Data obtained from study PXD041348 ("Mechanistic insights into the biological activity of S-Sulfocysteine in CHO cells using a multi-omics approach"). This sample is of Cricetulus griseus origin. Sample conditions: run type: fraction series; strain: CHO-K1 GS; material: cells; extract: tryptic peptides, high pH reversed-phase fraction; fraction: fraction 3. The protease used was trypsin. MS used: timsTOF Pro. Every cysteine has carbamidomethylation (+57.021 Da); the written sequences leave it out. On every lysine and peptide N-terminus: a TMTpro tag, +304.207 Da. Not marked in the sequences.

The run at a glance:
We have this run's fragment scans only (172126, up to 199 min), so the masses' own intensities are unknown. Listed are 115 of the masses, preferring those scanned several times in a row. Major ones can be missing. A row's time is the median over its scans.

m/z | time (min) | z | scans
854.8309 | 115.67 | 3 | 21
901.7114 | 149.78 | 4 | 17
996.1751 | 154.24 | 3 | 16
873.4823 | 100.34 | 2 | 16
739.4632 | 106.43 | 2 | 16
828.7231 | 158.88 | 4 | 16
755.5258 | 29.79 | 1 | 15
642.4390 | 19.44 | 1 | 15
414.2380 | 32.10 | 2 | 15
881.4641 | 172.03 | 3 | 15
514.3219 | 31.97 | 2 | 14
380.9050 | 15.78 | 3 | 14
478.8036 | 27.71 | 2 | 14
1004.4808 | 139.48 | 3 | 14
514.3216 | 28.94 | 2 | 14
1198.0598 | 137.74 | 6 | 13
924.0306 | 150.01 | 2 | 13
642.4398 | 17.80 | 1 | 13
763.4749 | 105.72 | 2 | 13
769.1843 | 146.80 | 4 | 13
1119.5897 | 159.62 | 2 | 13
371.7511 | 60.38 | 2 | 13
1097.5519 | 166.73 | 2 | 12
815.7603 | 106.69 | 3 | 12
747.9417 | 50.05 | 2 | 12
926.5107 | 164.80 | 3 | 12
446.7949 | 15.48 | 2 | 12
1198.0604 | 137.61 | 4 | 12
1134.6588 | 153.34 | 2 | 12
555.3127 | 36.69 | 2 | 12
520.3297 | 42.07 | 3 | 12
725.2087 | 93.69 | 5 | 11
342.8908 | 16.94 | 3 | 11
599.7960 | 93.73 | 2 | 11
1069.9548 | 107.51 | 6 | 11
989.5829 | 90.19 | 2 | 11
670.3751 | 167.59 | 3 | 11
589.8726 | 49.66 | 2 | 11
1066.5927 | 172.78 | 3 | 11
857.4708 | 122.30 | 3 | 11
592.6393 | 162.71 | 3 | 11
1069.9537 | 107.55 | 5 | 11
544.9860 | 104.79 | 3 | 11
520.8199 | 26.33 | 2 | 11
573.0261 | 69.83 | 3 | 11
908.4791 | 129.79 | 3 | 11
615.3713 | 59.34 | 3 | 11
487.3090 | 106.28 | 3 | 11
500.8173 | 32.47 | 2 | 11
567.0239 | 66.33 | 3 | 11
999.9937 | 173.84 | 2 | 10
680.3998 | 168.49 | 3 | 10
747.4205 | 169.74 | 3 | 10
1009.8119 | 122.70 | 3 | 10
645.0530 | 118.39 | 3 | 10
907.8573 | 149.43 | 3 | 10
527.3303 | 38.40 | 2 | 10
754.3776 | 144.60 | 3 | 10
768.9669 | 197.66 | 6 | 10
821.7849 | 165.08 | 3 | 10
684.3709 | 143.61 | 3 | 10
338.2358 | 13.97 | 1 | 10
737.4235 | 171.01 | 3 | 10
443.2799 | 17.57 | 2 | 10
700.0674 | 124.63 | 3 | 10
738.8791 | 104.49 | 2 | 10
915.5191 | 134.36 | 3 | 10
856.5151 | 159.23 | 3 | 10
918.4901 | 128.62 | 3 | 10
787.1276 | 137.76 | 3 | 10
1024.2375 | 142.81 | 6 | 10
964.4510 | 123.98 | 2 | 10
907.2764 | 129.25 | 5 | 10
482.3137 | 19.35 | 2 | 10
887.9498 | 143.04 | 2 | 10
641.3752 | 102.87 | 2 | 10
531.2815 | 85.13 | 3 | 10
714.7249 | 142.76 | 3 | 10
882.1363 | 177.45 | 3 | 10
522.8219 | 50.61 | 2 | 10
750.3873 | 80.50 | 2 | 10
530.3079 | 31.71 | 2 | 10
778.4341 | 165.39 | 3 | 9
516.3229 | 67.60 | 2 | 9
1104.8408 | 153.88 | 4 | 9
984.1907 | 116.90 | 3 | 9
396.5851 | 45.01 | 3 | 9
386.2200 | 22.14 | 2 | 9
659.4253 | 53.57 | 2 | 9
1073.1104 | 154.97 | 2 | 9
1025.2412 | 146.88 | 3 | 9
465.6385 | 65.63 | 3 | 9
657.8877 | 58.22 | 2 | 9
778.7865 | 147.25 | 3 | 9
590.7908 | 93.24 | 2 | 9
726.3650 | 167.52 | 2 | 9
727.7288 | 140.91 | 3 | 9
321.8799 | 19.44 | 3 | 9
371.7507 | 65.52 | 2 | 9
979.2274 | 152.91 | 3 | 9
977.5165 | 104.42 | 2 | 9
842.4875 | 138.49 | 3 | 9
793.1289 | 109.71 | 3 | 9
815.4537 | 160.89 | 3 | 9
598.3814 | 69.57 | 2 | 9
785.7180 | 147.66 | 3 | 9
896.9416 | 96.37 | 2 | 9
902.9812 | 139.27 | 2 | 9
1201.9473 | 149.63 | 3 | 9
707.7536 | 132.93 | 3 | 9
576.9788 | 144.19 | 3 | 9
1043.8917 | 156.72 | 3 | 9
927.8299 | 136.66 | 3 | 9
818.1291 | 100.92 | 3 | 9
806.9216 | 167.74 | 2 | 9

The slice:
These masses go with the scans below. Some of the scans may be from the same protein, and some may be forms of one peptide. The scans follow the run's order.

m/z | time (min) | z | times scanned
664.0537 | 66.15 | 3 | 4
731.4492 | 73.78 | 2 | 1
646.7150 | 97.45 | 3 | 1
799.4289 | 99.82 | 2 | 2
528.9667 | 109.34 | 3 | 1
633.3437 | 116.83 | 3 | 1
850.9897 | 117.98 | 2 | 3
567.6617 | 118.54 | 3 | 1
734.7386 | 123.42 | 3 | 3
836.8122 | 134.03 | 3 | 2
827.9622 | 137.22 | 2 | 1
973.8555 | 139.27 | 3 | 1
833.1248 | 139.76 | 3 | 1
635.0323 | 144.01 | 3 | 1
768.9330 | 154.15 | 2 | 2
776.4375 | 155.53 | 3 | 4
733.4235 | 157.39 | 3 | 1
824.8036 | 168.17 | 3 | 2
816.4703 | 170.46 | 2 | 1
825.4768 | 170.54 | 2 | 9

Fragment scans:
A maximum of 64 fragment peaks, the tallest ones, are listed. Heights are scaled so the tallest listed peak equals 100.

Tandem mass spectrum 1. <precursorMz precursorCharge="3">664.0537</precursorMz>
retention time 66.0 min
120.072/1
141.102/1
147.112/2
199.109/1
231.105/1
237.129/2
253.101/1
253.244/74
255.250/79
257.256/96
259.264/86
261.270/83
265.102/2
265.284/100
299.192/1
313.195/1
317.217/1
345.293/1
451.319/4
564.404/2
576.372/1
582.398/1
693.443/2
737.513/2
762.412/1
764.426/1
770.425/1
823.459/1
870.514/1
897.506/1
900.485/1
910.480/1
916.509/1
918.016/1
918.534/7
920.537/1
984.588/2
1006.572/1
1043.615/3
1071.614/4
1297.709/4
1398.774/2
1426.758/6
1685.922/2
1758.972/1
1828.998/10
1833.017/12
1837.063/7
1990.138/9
Labelled peaks: 451.319 = y(1); 564.404 = y(2); 693.443 = y(3); 737.513 = b(1); 770.425 = b(8)^2+; 984.588 = b(3); 1006.572 = y(6); 1043.615 = a(4); 1071.614 = b(4); 1297.709 = b(6); 1426.758 = b(7); 1990.138 = p
Matches:
* KCSSPEEIK, probability 0.90
Protein: Destrin (Dstn, G3GVX2)

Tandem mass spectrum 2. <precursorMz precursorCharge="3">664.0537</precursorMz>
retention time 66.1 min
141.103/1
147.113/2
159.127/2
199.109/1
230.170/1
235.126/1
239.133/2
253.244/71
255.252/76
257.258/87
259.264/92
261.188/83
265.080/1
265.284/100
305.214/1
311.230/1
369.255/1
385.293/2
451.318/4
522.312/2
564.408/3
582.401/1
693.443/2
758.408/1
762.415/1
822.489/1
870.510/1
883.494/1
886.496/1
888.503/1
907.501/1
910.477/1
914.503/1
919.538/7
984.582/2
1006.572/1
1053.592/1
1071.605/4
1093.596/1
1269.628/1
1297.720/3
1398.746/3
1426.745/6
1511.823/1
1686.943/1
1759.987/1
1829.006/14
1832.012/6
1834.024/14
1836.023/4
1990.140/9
The same precursor as scan 1 and at about the same time. The peaks in common include scan 1's b(3), b(4), b(6), b(7), y(1), y(2), y(3) and y(6).
Labelled peaks: 305.214 = whole tag; 369.255 = b(1)^2+; 451.318 = y(1); 564.408 = y(2); 693.443 = y(3); 822.489 = y(4); 919.538 = y(5); 984.582 = b(3); 1006.572 = y(6); 1053.592 = b(4)-18; 1071.605 = b(4); 1093.596 = y(7); 1297.720 = b(6); 1398.746 = a(7); 1426.745 = b(7); 1990.140 = p
Matches:
* KCSSPEEIK, probability 0.90
Protein: Destrin (Dstn, G3GVX2)

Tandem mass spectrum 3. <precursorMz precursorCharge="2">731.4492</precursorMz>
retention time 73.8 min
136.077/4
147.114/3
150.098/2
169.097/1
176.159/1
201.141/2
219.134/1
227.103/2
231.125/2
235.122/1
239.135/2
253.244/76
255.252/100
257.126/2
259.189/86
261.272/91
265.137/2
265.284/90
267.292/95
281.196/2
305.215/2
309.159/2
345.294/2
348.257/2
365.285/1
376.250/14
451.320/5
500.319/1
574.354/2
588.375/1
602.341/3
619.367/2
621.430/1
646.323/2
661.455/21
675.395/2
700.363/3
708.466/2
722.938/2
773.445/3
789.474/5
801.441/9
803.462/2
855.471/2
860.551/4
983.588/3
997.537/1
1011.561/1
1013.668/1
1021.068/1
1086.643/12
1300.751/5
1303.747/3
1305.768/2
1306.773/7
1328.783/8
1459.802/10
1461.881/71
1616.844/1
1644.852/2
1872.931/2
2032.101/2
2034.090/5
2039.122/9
Labelled peaks: -
Matches: unassigned

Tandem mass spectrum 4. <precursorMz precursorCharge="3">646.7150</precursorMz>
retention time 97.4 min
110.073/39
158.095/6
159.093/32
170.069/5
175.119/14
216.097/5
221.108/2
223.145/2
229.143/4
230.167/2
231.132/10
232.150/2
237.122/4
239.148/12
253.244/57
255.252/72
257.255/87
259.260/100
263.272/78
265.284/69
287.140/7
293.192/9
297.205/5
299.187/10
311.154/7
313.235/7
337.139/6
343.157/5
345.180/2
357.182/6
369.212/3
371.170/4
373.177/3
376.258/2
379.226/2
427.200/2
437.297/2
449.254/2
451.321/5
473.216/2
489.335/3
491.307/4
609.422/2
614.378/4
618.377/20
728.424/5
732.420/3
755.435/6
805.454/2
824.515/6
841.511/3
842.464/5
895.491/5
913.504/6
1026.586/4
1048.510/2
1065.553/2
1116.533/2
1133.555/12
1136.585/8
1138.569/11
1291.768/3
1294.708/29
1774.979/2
Labelled peaks: 110.073 = H immonium; 369.212 = b(4)-18^2+; 451.321 = y(1); 489.335 = b(2); 614.378 = y(2); 618.377 = b(3); 728.424 = y(3); 755.435 = b(4); 841.511 = y(4); 842.464 = b(5); 895.491 = b(6)-18; 913.504 = b(6); 1026.586 = b(7)
Matches:
* ALEHSALAINYK, probability 0.90
Protein: CTP synthase (Ctps2, A0A8C2MNL1)

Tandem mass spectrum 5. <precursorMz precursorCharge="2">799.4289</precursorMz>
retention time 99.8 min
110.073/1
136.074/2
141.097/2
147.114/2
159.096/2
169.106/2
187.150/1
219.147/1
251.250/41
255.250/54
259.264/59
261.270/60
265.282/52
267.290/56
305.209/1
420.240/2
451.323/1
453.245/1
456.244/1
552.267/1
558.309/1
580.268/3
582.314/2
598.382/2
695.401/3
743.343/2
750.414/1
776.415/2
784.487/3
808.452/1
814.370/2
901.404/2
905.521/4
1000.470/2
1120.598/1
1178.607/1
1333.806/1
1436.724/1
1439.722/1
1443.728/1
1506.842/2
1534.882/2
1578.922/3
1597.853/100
Labelled peaks: 136.074 = Y immonium; 420.240 = b(1); 451.323 = y(1); 552.267 = a(2); 580.268 = b(2); 598.382 = y(2); 743.343 = b(3); 784.487 = y(4); 814.370 = b(4); 901.404 = b(5); 1000.470 = b(6); 1178.607 = y(7); 1597.853 = p
Matches:
* DCYASVFK, probability 0.90
Protein: CTP synthase (Ctps2, A0A8C2MNL1)

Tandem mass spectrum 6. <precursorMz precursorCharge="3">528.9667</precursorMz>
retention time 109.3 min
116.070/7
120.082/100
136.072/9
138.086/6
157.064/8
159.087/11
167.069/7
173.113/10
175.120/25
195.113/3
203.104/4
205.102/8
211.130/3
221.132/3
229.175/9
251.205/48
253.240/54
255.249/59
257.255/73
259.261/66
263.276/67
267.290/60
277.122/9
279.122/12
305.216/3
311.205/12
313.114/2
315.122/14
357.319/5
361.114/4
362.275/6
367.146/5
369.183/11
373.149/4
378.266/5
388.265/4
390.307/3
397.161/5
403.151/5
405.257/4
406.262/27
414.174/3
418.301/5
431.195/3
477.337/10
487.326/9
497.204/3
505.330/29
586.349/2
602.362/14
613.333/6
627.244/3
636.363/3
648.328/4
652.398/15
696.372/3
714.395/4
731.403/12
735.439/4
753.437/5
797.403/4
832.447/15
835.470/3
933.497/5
Labelled peaks: 120.082 = F immonium; 175.120 = y(1); 305.216 = whole tag; 378.266 = a(1); 406.262 = b(1); 477.337 = a(2); 505.330 = b(2); 602.362 = y(5); 652.398 = b(3); 731.403 = y(6); 735.439 = b(4)-18; 832.447 = y(7); 933.497 = y(8)
Matches:
* TVFTTENSILR, probability 0.99
Protein: CTP synthase (Ctps2, A0A8C2MNL1)

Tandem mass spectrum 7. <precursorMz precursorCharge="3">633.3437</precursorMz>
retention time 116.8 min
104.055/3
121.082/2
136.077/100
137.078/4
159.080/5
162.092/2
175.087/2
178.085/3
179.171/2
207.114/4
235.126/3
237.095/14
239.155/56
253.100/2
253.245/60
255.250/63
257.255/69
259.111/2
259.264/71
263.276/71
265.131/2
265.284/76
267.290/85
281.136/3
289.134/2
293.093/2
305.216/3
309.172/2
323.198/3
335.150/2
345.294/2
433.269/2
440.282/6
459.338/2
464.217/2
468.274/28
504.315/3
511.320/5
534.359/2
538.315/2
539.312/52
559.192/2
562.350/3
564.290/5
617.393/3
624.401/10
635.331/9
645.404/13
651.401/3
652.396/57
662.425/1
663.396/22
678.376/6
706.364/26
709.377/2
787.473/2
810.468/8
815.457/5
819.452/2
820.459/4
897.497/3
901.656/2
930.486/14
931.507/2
Labelled peaks: 136.077 = Y immonium; 323.198 = y(3)-18^2+; 440.282 = a(1); 468.274 = b(1); 511.320 = a(2); 534.359 = y(2); 539.312 = b(2); 624.401 = a(3); 652.396 = b(3); 663.396 = y(3); 810.468 = y(4); 815.457 = b(4); 897.497 = y(5); 930.486 = b(5)
Matches:
* YALYDASFET[-18.0106]K, probability 0.55
* YALYDASFE[-18.0106]TK, probability 0.35
Protein: Destrin (Dstn, G3GVX2)

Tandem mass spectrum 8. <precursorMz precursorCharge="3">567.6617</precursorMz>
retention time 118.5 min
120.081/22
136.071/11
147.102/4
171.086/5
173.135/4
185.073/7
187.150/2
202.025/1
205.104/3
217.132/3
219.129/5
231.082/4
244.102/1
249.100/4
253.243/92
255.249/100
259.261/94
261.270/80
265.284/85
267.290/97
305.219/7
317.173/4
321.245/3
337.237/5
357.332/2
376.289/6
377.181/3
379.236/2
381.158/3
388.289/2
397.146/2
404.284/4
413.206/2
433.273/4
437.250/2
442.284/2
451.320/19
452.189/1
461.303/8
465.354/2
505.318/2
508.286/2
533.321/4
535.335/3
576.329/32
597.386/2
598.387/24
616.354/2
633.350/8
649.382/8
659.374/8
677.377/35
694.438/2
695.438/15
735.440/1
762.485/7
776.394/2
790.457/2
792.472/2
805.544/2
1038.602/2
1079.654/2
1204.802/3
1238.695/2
Labelled peaks: 120.081 = F immonium; 376.289 = a(1); 404.284 = b(1); 451.320 = y(1); 461.303 = b(2); 576.329 = b(3); 598.387 = y(2); 649.382 = a(4); 677.377 = b(4); 695.438 = y(3); 790.457 = b(5)
Matches:
* VGDTITDPFK, probability 0.99
Protein: Destrin (Dstn, G3GVX2)

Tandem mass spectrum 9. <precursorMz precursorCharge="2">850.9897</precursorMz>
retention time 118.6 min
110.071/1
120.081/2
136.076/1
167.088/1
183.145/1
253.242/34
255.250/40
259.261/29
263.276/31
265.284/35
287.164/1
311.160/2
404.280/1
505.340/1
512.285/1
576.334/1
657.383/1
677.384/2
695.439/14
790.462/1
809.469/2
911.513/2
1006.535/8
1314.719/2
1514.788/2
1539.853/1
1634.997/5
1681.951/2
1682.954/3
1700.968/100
Same neutral mass as scan 8, in a different charge state and at about the same time. The peaks in common include scan 8's b(1), b(3), b(4), b(5) and y(3).
Labelled peaks: 120.081 = F immonium; 404.280 = b(1); 576.334 = b(3); 677.384 = b(4); 695.439 = y(3); 790.462 = b(5); 911.513 = y(5); 1006.535 = b(7); 1700.968 = p
Matches:
* VGDTITDPFK, probability 0.80
Protein: Destrin (Dstn, G3GVX2), if the peptide is right

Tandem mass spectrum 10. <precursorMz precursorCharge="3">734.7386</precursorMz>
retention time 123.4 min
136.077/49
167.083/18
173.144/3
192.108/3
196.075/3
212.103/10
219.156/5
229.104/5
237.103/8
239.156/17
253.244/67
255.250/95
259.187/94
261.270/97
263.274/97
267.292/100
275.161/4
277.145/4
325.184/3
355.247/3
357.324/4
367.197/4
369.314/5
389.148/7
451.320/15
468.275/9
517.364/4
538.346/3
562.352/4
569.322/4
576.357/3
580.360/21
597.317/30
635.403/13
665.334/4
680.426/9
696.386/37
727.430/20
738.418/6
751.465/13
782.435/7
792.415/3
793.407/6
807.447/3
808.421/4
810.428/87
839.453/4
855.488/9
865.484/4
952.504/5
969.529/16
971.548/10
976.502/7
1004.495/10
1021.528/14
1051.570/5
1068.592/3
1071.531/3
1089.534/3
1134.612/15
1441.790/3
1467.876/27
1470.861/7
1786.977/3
Labelled peaks: 136.077 = Y immonium; 325.184 = PNL internal; 451.320 = y(1); 468.275 = b(1); 562.352 = y(2)-18; 569.322 = a(2); 580.360 = y(2); 597.317 = b(2); 696.386 = b(3); 727.430 = y(3); 782.435 = a(4); 792.415 = b(4)-18; 793.407 = b(4)-17; 810.428 = b(4); 855.488 = y(4); 952.504 = y(5)-17; 969.529 = y(5); 1004.495 = b(6)-17; 1021.528 = b(6); 1051.570 = y(6)-17; 1068.592 = y(6); 1134.612 = b(7)
Matches:
* YEVNPNLVNQFEK, probability 0.99
Protein: CTP synthase (Ctps2, A0A8C2MNL1)
Another precursor seems to contribute: VLYAYGYYTGDPSK, charge 3, m/z 735.73; its peaks: 517.364 = b(2); 538.346 = y(2); 635.403 = y(3); 680.426 = b(3); 751.465 = b(4); 807.447 = y(5); 971.548 = b(6)

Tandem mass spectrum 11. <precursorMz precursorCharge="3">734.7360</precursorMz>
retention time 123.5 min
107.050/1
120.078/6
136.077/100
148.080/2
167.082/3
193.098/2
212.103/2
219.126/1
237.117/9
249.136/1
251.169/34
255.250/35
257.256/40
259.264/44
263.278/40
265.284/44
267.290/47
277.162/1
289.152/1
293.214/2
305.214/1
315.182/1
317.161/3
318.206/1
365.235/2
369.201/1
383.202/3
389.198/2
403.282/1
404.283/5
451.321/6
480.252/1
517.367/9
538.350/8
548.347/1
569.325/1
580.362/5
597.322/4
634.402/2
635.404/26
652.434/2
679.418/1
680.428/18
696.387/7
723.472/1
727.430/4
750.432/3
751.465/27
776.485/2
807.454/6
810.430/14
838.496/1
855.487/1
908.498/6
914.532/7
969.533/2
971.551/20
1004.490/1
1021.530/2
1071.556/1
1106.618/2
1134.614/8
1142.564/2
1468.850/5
Same precursor as scan 10 and at about the same time. Shared peaks include that scan's b(4), b(6), b(7), y(1), y(2), y(3), y(4) and y(5).
Labelled peaks: 120.078 = F immonium; 136.077 = Y immonium; 305.214 = whole tag; 451.321 = y(1); 569.325 = a(2); 580.362 = y(2); 597.322 = b(2); 696.387 = b(3); 727.430 = y(3); 810.430 = b(4); 855.487 = y(4); 969.533 = y(5); 1004.490 = b(6)-17; 1021.530 = b(6); 1106.618 = a(7); 1134.614 = b(7)
Matches:
* YEVNPNLVNQFEK, probability 0.99
Protein: CTP synthase (Ctps2, A0A8C2MNL1)
Another precursor seems to contribute: VLYAYGYYTGDPSK, charge 3, m/z 735.73; its peaks: 517.367 = b(2); 538.350 = y(2); 635.404 = y(3); 680.428 = b(3); 750.432 = y(4); 751.465 = b(4); 807.454 = y(5); 908.498 = y(6); 914.532 = b(5); 971.551 = b(6)

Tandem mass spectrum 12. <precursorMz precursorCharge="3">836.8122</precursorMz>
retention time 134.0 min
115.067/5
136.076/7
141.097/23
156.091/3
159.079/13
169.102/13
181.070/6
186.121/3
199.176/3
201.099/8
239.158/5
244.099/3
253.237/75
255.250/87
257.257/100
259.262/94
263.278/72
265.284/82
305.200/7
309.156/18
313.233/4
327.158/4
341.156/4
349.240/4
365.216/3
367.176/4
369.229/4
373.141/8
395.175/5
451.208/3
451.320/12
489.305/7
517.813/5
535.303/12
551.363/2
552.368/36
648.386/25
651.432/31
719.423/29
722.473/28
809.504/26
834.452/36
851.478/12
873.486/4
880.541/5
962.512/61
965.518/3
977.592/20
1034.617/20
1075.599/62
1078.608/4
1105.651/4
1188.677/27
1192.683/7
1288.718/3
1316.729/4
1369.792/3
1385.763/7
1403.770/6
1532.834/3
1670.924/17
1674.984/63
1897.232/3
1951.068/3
Labelled peaks: 451.320 = y(1); 489.305 = y(7)^2+; 517.813 = y(8)^2+; 535.303 = b(2); 552.368 = y(2); 648.386 = b(3); 651.432 = y(3); 719.423 = b(4); 722.473 = y(4); 809.504 = y(5); 834.452 = b(5); 880.541 = y(6); 962.512 = b(6); 977.592 = y(7); 1034.617 = y(8); 1075.599 = b(7); 1105.651 = y(9); 1188.677 = b(8); 1192.683 = y(10); 1316.729 = b(9); 1385.763 = b(10)-18; 1403.770 = b(10); 1674.984 = y(14)
Matches:
* TELADQLIQSAGPASAVTK, probability 0.99
Protein: Absent in melanoma 2 (LOC100750381, G3H811)

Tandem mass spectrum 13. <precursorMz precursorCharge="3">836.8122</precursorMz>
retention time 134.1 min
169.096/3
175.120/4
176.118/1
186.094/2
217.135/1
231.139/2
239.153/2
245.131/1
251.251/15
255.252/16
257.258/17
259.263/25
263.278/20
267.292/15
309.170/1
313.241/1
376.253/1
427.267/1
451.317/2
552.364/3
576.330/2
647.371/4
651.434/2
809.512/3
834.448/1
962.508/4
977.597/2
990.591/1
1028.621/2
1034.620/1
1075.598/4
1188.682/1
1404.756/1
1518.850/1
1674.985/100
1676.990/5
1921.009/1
The same precursor as scan 12 and at about the same time. Recurring here: scan 12's b(8), y(1), y(2), y(3), y(5), y(7), y(8) and y(14).
Labelled peaks: 169.096 = PA internal; 451.317 = y(1); 552.364 = y(2); 651.434 = y(3); 809.512 = y(5); 834.448 = b(5); 962.508 = b(6); 977.597 = y(7); 1034.620 = y(8); 1075.598 = b(7); 1188.682 = b(8); 1674.985 = y(14)
Matches:
* TELADQLIQSAGPASAVTK, probability 0.99
Protein: Absent in melanoma 2 (LOC100750381, G3H811)

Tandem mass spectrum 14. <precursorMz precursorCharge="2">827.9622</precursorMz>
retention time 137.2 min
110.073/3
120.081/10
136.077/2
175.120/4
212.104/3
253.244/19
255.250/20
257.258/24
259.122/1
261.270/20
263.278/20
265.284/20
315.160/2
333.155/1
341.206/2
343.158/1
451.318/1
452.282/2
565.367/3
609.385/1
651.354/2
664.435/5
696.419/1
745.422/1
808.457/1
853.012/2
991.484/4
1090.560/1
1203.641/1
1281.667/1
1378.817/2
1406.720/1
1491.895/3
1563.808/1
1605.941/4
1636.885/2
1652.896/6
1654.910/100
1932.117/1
Labelled peaks: 120.081 = F immonium; 175.120 = y(1); 452.282 = b(1); 565.367 = b(2); 651.354 = y(5); 664.435 = b(3); 991.484 = y(8); 1090.560 = y(9); 1203.641 = y(10); 1654.910 = p
Matches:
* FLVPNEFEISR, probability 0.90
Protein: Absent in melanoma 2 (LOC100750381, G3H811)

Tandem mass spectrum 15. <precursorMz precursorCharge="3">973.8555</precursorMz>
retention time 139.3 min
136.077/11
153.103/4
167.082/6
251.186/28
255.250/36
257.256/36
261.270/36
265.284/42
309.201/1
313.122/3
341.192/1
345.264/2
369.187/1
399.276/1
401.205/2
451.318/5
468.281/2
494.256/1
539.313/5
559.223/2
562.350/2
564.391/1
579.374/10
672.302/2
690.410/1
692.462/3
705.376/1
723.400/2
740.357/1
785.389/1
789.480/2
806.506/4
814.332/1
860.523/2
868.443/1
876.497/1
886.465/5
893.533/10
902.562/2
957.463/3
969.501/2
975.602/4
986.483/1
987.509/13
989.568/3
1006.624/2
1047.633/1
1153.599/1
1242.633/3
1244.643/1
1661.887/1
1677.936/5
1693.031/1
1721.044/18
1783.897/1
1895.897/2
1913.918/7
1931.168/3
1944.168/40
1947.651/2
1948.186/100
Labelled peaks: 136.077 = Y immonium; 451.318 = y(1); 468.281 = b(1); 539.313 = b(2); 562.350 = y(2)-17; 579.374 = y(2); 672.302 = PMDTNL internal; 692.462 = y(3); 705.376 = b(4)-18; 723.400 = b(4); 789.480 = y(4)-17; 806.506 = y(4); 868.443 = b(5)-18; 876.497 = y(5)-17; 886.465 = b(5); 893.533 = y(5); 969.501 = b(6)-18; 987.509 = b(6); 1006.624 = y(6); 1153.599 = b(8)-18; 1242.633 = b(9); 1677.936 = y(12); 1895.897 = b(15)-18; 1913.918 = b(15)
Matches:
* YAPSYTPSAPMDTNLLSNIQK, probability 0.99
Protein: Vacuolar protein sorting-associated protein 51 homolog (Vps51, A0A8C2QF95)

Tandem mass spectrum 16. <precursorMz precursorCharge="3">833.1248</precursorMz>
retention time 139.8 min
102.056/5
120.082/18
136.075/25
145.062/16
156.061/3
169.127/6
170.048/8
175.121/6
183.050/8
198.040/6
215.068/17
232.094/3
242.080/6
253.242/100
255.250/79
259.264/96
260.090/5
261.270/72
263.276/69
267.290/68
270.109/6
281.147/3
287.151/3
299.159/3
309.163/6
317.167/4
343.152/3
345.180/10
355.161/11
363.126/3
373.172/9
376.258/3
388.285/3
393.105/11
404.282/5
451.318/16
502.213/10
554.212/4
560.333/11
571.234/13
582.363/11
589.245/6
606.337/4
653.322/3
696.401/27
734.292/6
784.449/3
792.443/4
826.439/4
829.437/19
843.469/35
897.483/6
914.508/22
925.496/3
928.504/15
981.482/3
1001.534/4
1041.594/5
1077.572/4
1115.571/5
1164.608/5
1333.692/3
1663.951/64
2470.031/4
Labelled peaks: 102.056 = E immonium; 175.121 = y(1); 376.258 = b(1); 560.333 = b(3); 696.401 = b(5)-18; 826.439 = y(8)-17; 829.437 = b(6); 843.469 = y(8); 928.504 = b(7); 1001.534 = y(10); 1041.594 = b(8); 1115.571 = y(11)
Matches:
* APSPGDVLLEVNGTPVSGLTNR, probability 0.90
Protein: Membrane-associated guanylate kinase, WW and PDZ domain-containing protein 3 (Magi3, A0A9J7F3P4)
Another precursor seems to contribute: EATSVLGENQALCTITSFPR, charge 3, m/z 833.43; its peaks: 606.337 = b(3); 792.443 = b(5); 981.482 = y(8); 1333.692 = b(10)

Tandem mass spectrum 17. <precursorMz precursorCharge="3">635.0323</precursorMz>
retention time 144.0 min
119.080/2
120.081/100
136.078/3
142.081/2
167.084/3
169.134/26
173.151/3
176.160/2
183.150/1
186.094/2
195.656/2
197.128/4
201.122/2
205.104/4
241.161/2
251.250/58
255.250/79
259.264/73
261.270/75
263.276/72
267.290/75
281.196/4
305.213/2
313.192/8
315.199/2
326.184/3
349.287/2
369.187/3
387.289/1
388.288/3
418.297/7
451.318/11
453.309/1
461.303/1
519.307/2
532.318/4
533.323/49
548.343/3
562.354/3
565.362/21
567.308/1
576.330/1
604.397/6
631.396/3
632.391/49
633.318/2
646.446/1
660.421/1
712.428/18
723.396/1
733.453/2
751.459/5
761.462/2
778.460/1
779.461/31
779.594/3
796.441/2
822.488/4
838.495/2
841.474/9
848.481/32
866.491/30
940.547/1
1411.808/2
Labelled peaks: 120.081 = F immonium; 305.213 = whole tag; 418.297 = b(1); 451.318 = y(1); 533.323 = b(2); 565.362 = y(2); 604.397 = a(3); 632.391 = b(3); 712.428 = y(3); 779.461 = b(4); 838.495 = a(5); 841.474 = y(4); 848.481 = b(5)-18; 866.491 = b(5); 940.547 = y(5)
Matches:
* IDVFSPVEFNK, probability 0.99
Protein: Vacuolar protein sorting-associated protein 51 homolog (Vps51, A0A8C2QF95)

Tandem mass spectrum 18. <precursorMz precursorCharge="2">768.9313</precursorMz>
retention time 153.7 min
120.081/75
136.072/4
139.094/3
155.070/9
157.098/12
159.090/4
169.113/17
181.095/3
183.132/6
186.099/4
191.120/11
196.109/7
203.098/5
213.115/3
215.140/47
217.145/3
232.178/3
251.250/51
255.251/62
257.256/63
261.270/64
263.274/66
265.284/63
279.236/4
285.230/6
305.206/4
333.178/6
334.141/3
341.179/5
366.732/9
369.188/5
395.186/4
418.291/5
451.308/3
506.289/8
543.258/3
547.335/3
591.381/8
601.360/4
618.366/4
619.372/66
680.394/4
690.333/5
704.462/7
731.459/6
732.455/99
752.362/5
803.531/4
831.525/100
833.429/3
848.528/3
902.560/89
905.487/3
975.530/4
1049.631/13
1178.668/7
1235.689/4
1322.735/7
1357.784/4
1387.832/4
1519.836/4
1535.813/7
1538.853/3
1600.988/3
Labelled peaks: 120.081 = F immonium; 215.140 = y(2); 334.141 = FEG internal; 341.179 = y(4)-18; 506.289 = b(3); 591.381 = a(4); 601.360 = b(4)-18; 619.372 = b(4); 704.462 = a(5); 732.455 = b(5); 803.531 = a(6); 831.525 = b(6); 902.560 = b(7); 1049.631 = b(8); 1178.668 = b(9); 1235.689 = b(10); 1322.735 = b(11)
Matches:
* GGSLIVAFEGSPV, probability 0.99
Protein: Destrin (Dstn, G3GVX2)

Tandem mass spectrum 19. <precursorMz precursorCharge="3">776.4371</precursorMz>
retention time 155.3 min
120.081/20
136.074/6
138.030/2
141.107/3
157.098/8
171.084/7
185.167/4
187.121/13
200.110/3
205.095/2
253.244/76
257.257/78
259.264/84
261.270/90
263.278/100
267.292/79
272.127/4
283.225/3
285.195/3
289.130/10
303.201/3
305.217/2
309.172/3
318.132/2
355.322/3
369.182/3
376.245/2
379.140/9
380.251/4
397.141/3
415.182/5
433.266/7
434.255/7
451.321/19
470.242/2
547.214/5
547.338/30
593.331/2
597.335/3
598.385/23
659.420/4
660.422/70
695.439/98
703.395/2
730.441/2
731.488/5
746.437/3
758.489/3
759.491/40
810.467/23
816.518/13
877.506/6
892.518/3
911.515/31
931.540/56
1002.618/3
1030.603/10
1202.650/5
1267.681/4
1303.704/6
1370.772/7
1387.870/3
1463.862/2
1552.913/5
Relative to scan 8, the neutral mass is about 626.33 Da heavier. Shared peaks include that scan's y(1), y(2) and y(3). Moved by the same mass: scan 8's b(1) to 1030.603 (b(7) here), b(3) to 1202.650 (b(9) here), b(4) to 1303.704 (b(10) here).
Labelled peaks: 120.081 = F immonium; 434.255 = b(1); 451.321 = y(1); 547.338 = b(2); 598.385 = y(2); 660.422 = b(3); 695.439 = y(3); 759.491 = b(4); 810.467 = y(4); 816.518 = b(5); 911.515 = y(5); 931.540 = b(6); 1002.618 = a(7); 1030.603 = b(7); 1202.650 = b(9); 1303.704 = b(10)
Matches:
* EILVGDVGDTITDPFK, probability 0.99
Protein: Destrin (Dstn, G3GVX2)

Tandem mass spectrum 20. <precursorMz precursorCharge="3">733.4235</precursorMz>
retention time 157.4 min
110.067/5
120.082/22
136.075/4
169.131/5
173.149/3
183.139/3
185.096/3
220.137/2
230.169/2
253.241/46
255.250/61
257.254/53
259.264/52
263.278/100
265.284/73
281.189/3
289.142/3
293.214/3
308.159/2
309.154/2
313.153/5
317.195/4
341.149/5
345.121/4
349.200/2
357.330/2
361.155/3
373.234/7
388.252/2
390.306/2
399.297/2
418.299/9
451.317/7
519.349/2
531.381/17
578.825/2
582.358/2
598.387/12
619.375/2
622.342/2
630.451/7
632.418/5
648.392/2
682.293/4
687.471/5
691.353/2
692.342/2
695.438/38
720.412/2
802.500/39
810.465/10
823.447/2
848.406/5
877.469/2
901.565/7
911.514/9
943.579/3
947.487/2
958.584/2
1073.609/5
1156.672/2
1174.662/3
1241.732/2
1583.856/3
Relative to scan 19, this peptide measures about 129.04 Da lighter. Recurring here: that scan's y(1), y(2), y(3), y(4) and y(5). Shifted by that mass: scan 19's b(2) to 418.299 (b(1) here), b(3) to 531.381 (b(2) here), b(4) to 630.451 (b(3) here), b(5) to 687.471 (b(4) here), b(6) to 802.500 (b(5) here).
Labelled peaks: 120.082 = F immonium; 390.306 = a(1); 418.299 = b(1); 451.317 = y(1); 531.381 = b(2); 598.387 = y(2); 630.451 = b(3); 687.471 = b(4); 695.438 = y(3); 802.500 = b(5); 810.465 = y(4); 901.565 = b(6); 911.514 = y(5); 958.584 = b(7); 1073.609 = b(8); 1174.662 = b(9)
Matches:
* ILVGDVGDTITDPFK, probability 0.99
Protein: Destrin (Dstn, G3GVX2)

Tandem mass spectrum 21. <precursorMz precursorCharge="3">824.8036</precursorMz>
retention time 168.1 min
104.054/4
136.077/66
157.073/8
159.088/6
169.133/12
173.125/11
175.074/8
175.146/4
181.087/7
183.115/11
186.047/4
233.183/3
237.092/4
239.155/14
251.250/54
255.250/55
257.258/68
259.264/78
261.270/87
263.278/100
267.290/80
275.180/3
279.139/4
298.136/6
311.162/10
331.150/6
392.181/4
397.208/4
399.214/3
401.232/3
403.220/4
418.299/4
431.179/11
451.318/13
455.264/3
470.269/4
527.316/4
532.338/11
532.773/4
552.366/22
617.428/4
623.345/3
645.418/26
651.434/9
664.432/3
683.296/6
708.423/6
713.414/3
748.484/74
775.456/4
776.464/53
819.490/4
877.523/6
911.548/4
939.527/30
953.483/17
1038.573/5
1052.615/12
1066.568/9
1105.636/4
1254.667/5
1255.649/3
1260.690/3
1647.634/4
Labelled peaks: 104.054 = M immonium; 136.077 = Y immonium; 392.181 = YID internal; 418.299 = b(1); 431.179 = DSID internal; 451.318 = y(1); 532.338 = b(2); 552.366 = y(2); 617.428 = a(3); 645.418 = b(3); 651.434 = y(3); 748.484 = y(4); 776.464 = b(4); 877.523 = y(5); 939.527 = b(5); 1052.615 = b(6); 1105.636 = y(7); 1254.667 = b(8)
Matches:
* LNLMYIDSIDLEPVTK, probability 0.99
Protein: CTP synthase (Ctps2, A0A8C2MNL1)

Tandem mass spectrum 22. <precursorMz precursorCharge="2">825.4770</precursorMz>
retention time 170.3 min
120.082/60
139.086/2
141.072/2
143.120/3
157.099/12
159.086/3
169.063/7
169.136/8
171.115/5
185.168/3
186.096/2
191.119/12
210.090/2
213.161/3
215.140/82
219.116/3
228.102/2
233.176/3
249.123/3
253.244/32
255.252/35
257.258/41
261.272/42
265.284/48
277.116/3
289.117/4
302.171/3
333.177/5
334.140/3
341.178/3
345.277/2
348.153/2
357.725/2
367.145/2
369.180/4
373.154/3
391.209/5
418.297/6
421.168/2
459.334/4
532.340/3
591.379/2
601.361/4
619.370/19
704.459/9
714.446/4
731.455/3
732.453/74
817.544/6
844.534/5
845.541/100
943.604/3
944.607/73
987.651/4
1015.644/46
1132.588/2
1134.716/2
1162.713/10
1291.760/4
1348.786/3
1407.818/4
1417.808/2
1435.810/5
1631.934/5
Relative to scan 18, this peptide measures about 113.09 Da heavier. The peaks in common include that scan's y(2). Moved by the same mass: scan 18's b(3) to 619.370 (b(4) here), b(4) to 732.453 (b(5) here), b(5) to 845.541 (b(6) here), b(6) to 944.607 (b(7) here), b(7) to 1015.644 (b(8) here).
Labelled peaks: 120.082 = F immonium; 213.161 = IV internal; 215.140 = y(2); 249.123 = FE-28 internal; 277.116 = FE internal; 302.171 = y(3); 334.140 = FEG internal; 341.178 = y(4)-18; 348.153 = AFE internal; 418.297 = b(1); 421.168 = FEGS internal; 532.340 = b(3); 591.379 = a(4); 601.361 = b(4)-18; 619.370 = b(4); 704.459 = a(5); 714.446 = b(5)-18; 732.453 = b(5); 817.544 = a(6); 845.541 = b(6); 944.607 = b(7); 987.651 = a(8); 1015.644 = b(8); 1134.716 = a(9); 1162.713 = b(9); 1291.760 = b(10); 1348.786 = b(11); 1407.818 = a(12); 1417.808 = b(12)-18; 1435.810 = b(12)
Matches:
* LGGSLIVAFEGSPV, probability 0.99
Protein: Destrin (Dstn, G3GVX2)

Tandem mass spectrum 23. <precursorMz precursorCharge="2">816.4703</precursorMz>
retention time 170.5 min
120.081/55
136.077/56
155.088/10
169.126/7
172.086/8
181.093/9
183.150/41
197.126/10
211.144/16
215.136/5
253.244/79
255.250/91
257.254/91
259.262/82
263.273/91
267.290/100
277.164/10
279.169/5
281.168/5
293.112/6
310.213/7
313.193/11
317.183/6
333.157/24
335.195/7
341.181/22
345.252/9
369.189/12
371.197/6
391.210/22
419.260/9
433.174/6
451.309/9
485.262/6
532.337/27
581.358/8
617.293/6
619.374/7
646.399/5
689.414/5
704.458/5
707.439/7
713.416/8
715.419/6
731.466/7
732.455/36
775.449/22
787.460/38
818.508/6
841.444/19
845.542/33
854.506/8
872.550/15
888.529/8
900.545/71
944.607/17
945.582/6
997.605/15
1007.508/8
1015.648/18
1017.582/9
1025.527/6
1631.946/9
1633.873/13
Relative to scan 22, the neutral mass is about 18.01 Da lighter. Recurring here: scan 22's b(3), b(4), b(5), b(6), b(7), b(8) and y(2).
Labelled peaks: 120.081 = F immonium; 197.126 = y(2)-18; 215.136 = y(2); 341.181 = y(4); 532.337 = b(3); 617.293 = y(6); 619.374 = b(4); 704.458 = a(5); 732.455 = b(5); 845.542 = b(6); 944.607 = b(7); 1015.648 = b(8)
Matches:
* LGGSLIVAFEGS[-18.0106]PV, probability 0.65
* LGGSLIVAFE[-18.0106]GSPV, probability 0.20
Protein: Destrin (Dstn, G3GVX2)

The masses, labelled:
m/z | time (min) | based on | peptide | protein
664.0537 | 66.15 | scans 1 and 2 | KCSSPEEIK | Dstn
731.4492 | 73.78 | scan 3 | not assigned | -
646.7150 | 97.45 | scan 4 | ALEHSALAINYK | Ctps2
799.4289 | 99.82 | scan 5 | DCYASVFK | Ctps2
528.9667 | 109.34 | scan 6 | TVFTTENSILR | Ctps2
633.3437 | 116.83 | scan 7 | YALYDASFET[-18.0106]K (site uncertain) | Dstn
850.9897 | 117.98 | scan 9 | VGDTITDPFK (uncertain) | Dstn, if the peptide is right
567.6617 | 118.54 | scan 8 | VGDTITDPFK | Dstn
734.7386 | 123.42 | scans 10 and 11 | YEVNPNLVNQFEK | Ctps2
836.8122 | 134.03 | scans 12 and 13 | TELADQLIQSAGPASAVTK | Absent in melanoma 2 (G3H811)
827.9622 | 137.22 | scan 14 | FLVPNEFEISR | Absent in melanoma 2 (G3H811)
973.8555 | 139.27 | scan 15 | YAPSYTPSAPMDTNLLSNIQK | Vps51
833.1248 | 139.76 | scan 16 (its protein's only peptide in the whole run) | APSPGDVLLEVNGTPVSGLTNR | Magi3 (rests on one peptide)
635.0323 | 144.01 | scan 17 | IDVFSPVEFNK | Vps51
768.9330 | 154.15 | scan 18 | GGSLIVAFEGSPV | Dstn
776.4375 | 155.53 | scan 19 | EILVGDVGDTITDPFK | Dstn
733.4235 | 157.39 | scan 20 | ILVGDVGDTITDPFK | Dstn
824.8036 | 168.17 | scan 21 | LNLMYIDSIDLEPVTK | Ctps2
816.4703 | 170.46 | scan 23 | LGGSLIVAFEGS[-18.0106]PV (site uncertain) | Dstn
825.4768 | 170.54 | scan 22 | LGGSLIVAFEGSPV | Dstn

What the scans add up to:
- Scans 1, 2, 7, 8, 18, 19, 20, 22 and 23: 7 peptides of Destrin (Dstn, G3GVX2). These scans cover residues 22-30, 54-69, 82-92 and 152-165 of its 165 residues. Scan 9 may belong here too.
- Scans 4, 5, 6, 10, 11 and 21: 5 peptides of CTP synthase (Ctps2, A0A8C2MNL1). These scans cover residues 312-347, 455-465 and 482-494 of its 586 residues.
- Scans 12, 13 and 14: 2 peptides of Absent in melanoma 2 (LOC100750381, G3H811). These scans cover residues 27-37 and 47-65 of its 352 residues.
- Scans 15 and 17: 2 peptides of Vacuolar protein sorting-associated protein 51 homolog (Vps51, A0A8C2QF95). These scans cover residues 656-676 and 682-692 of its 778 residues.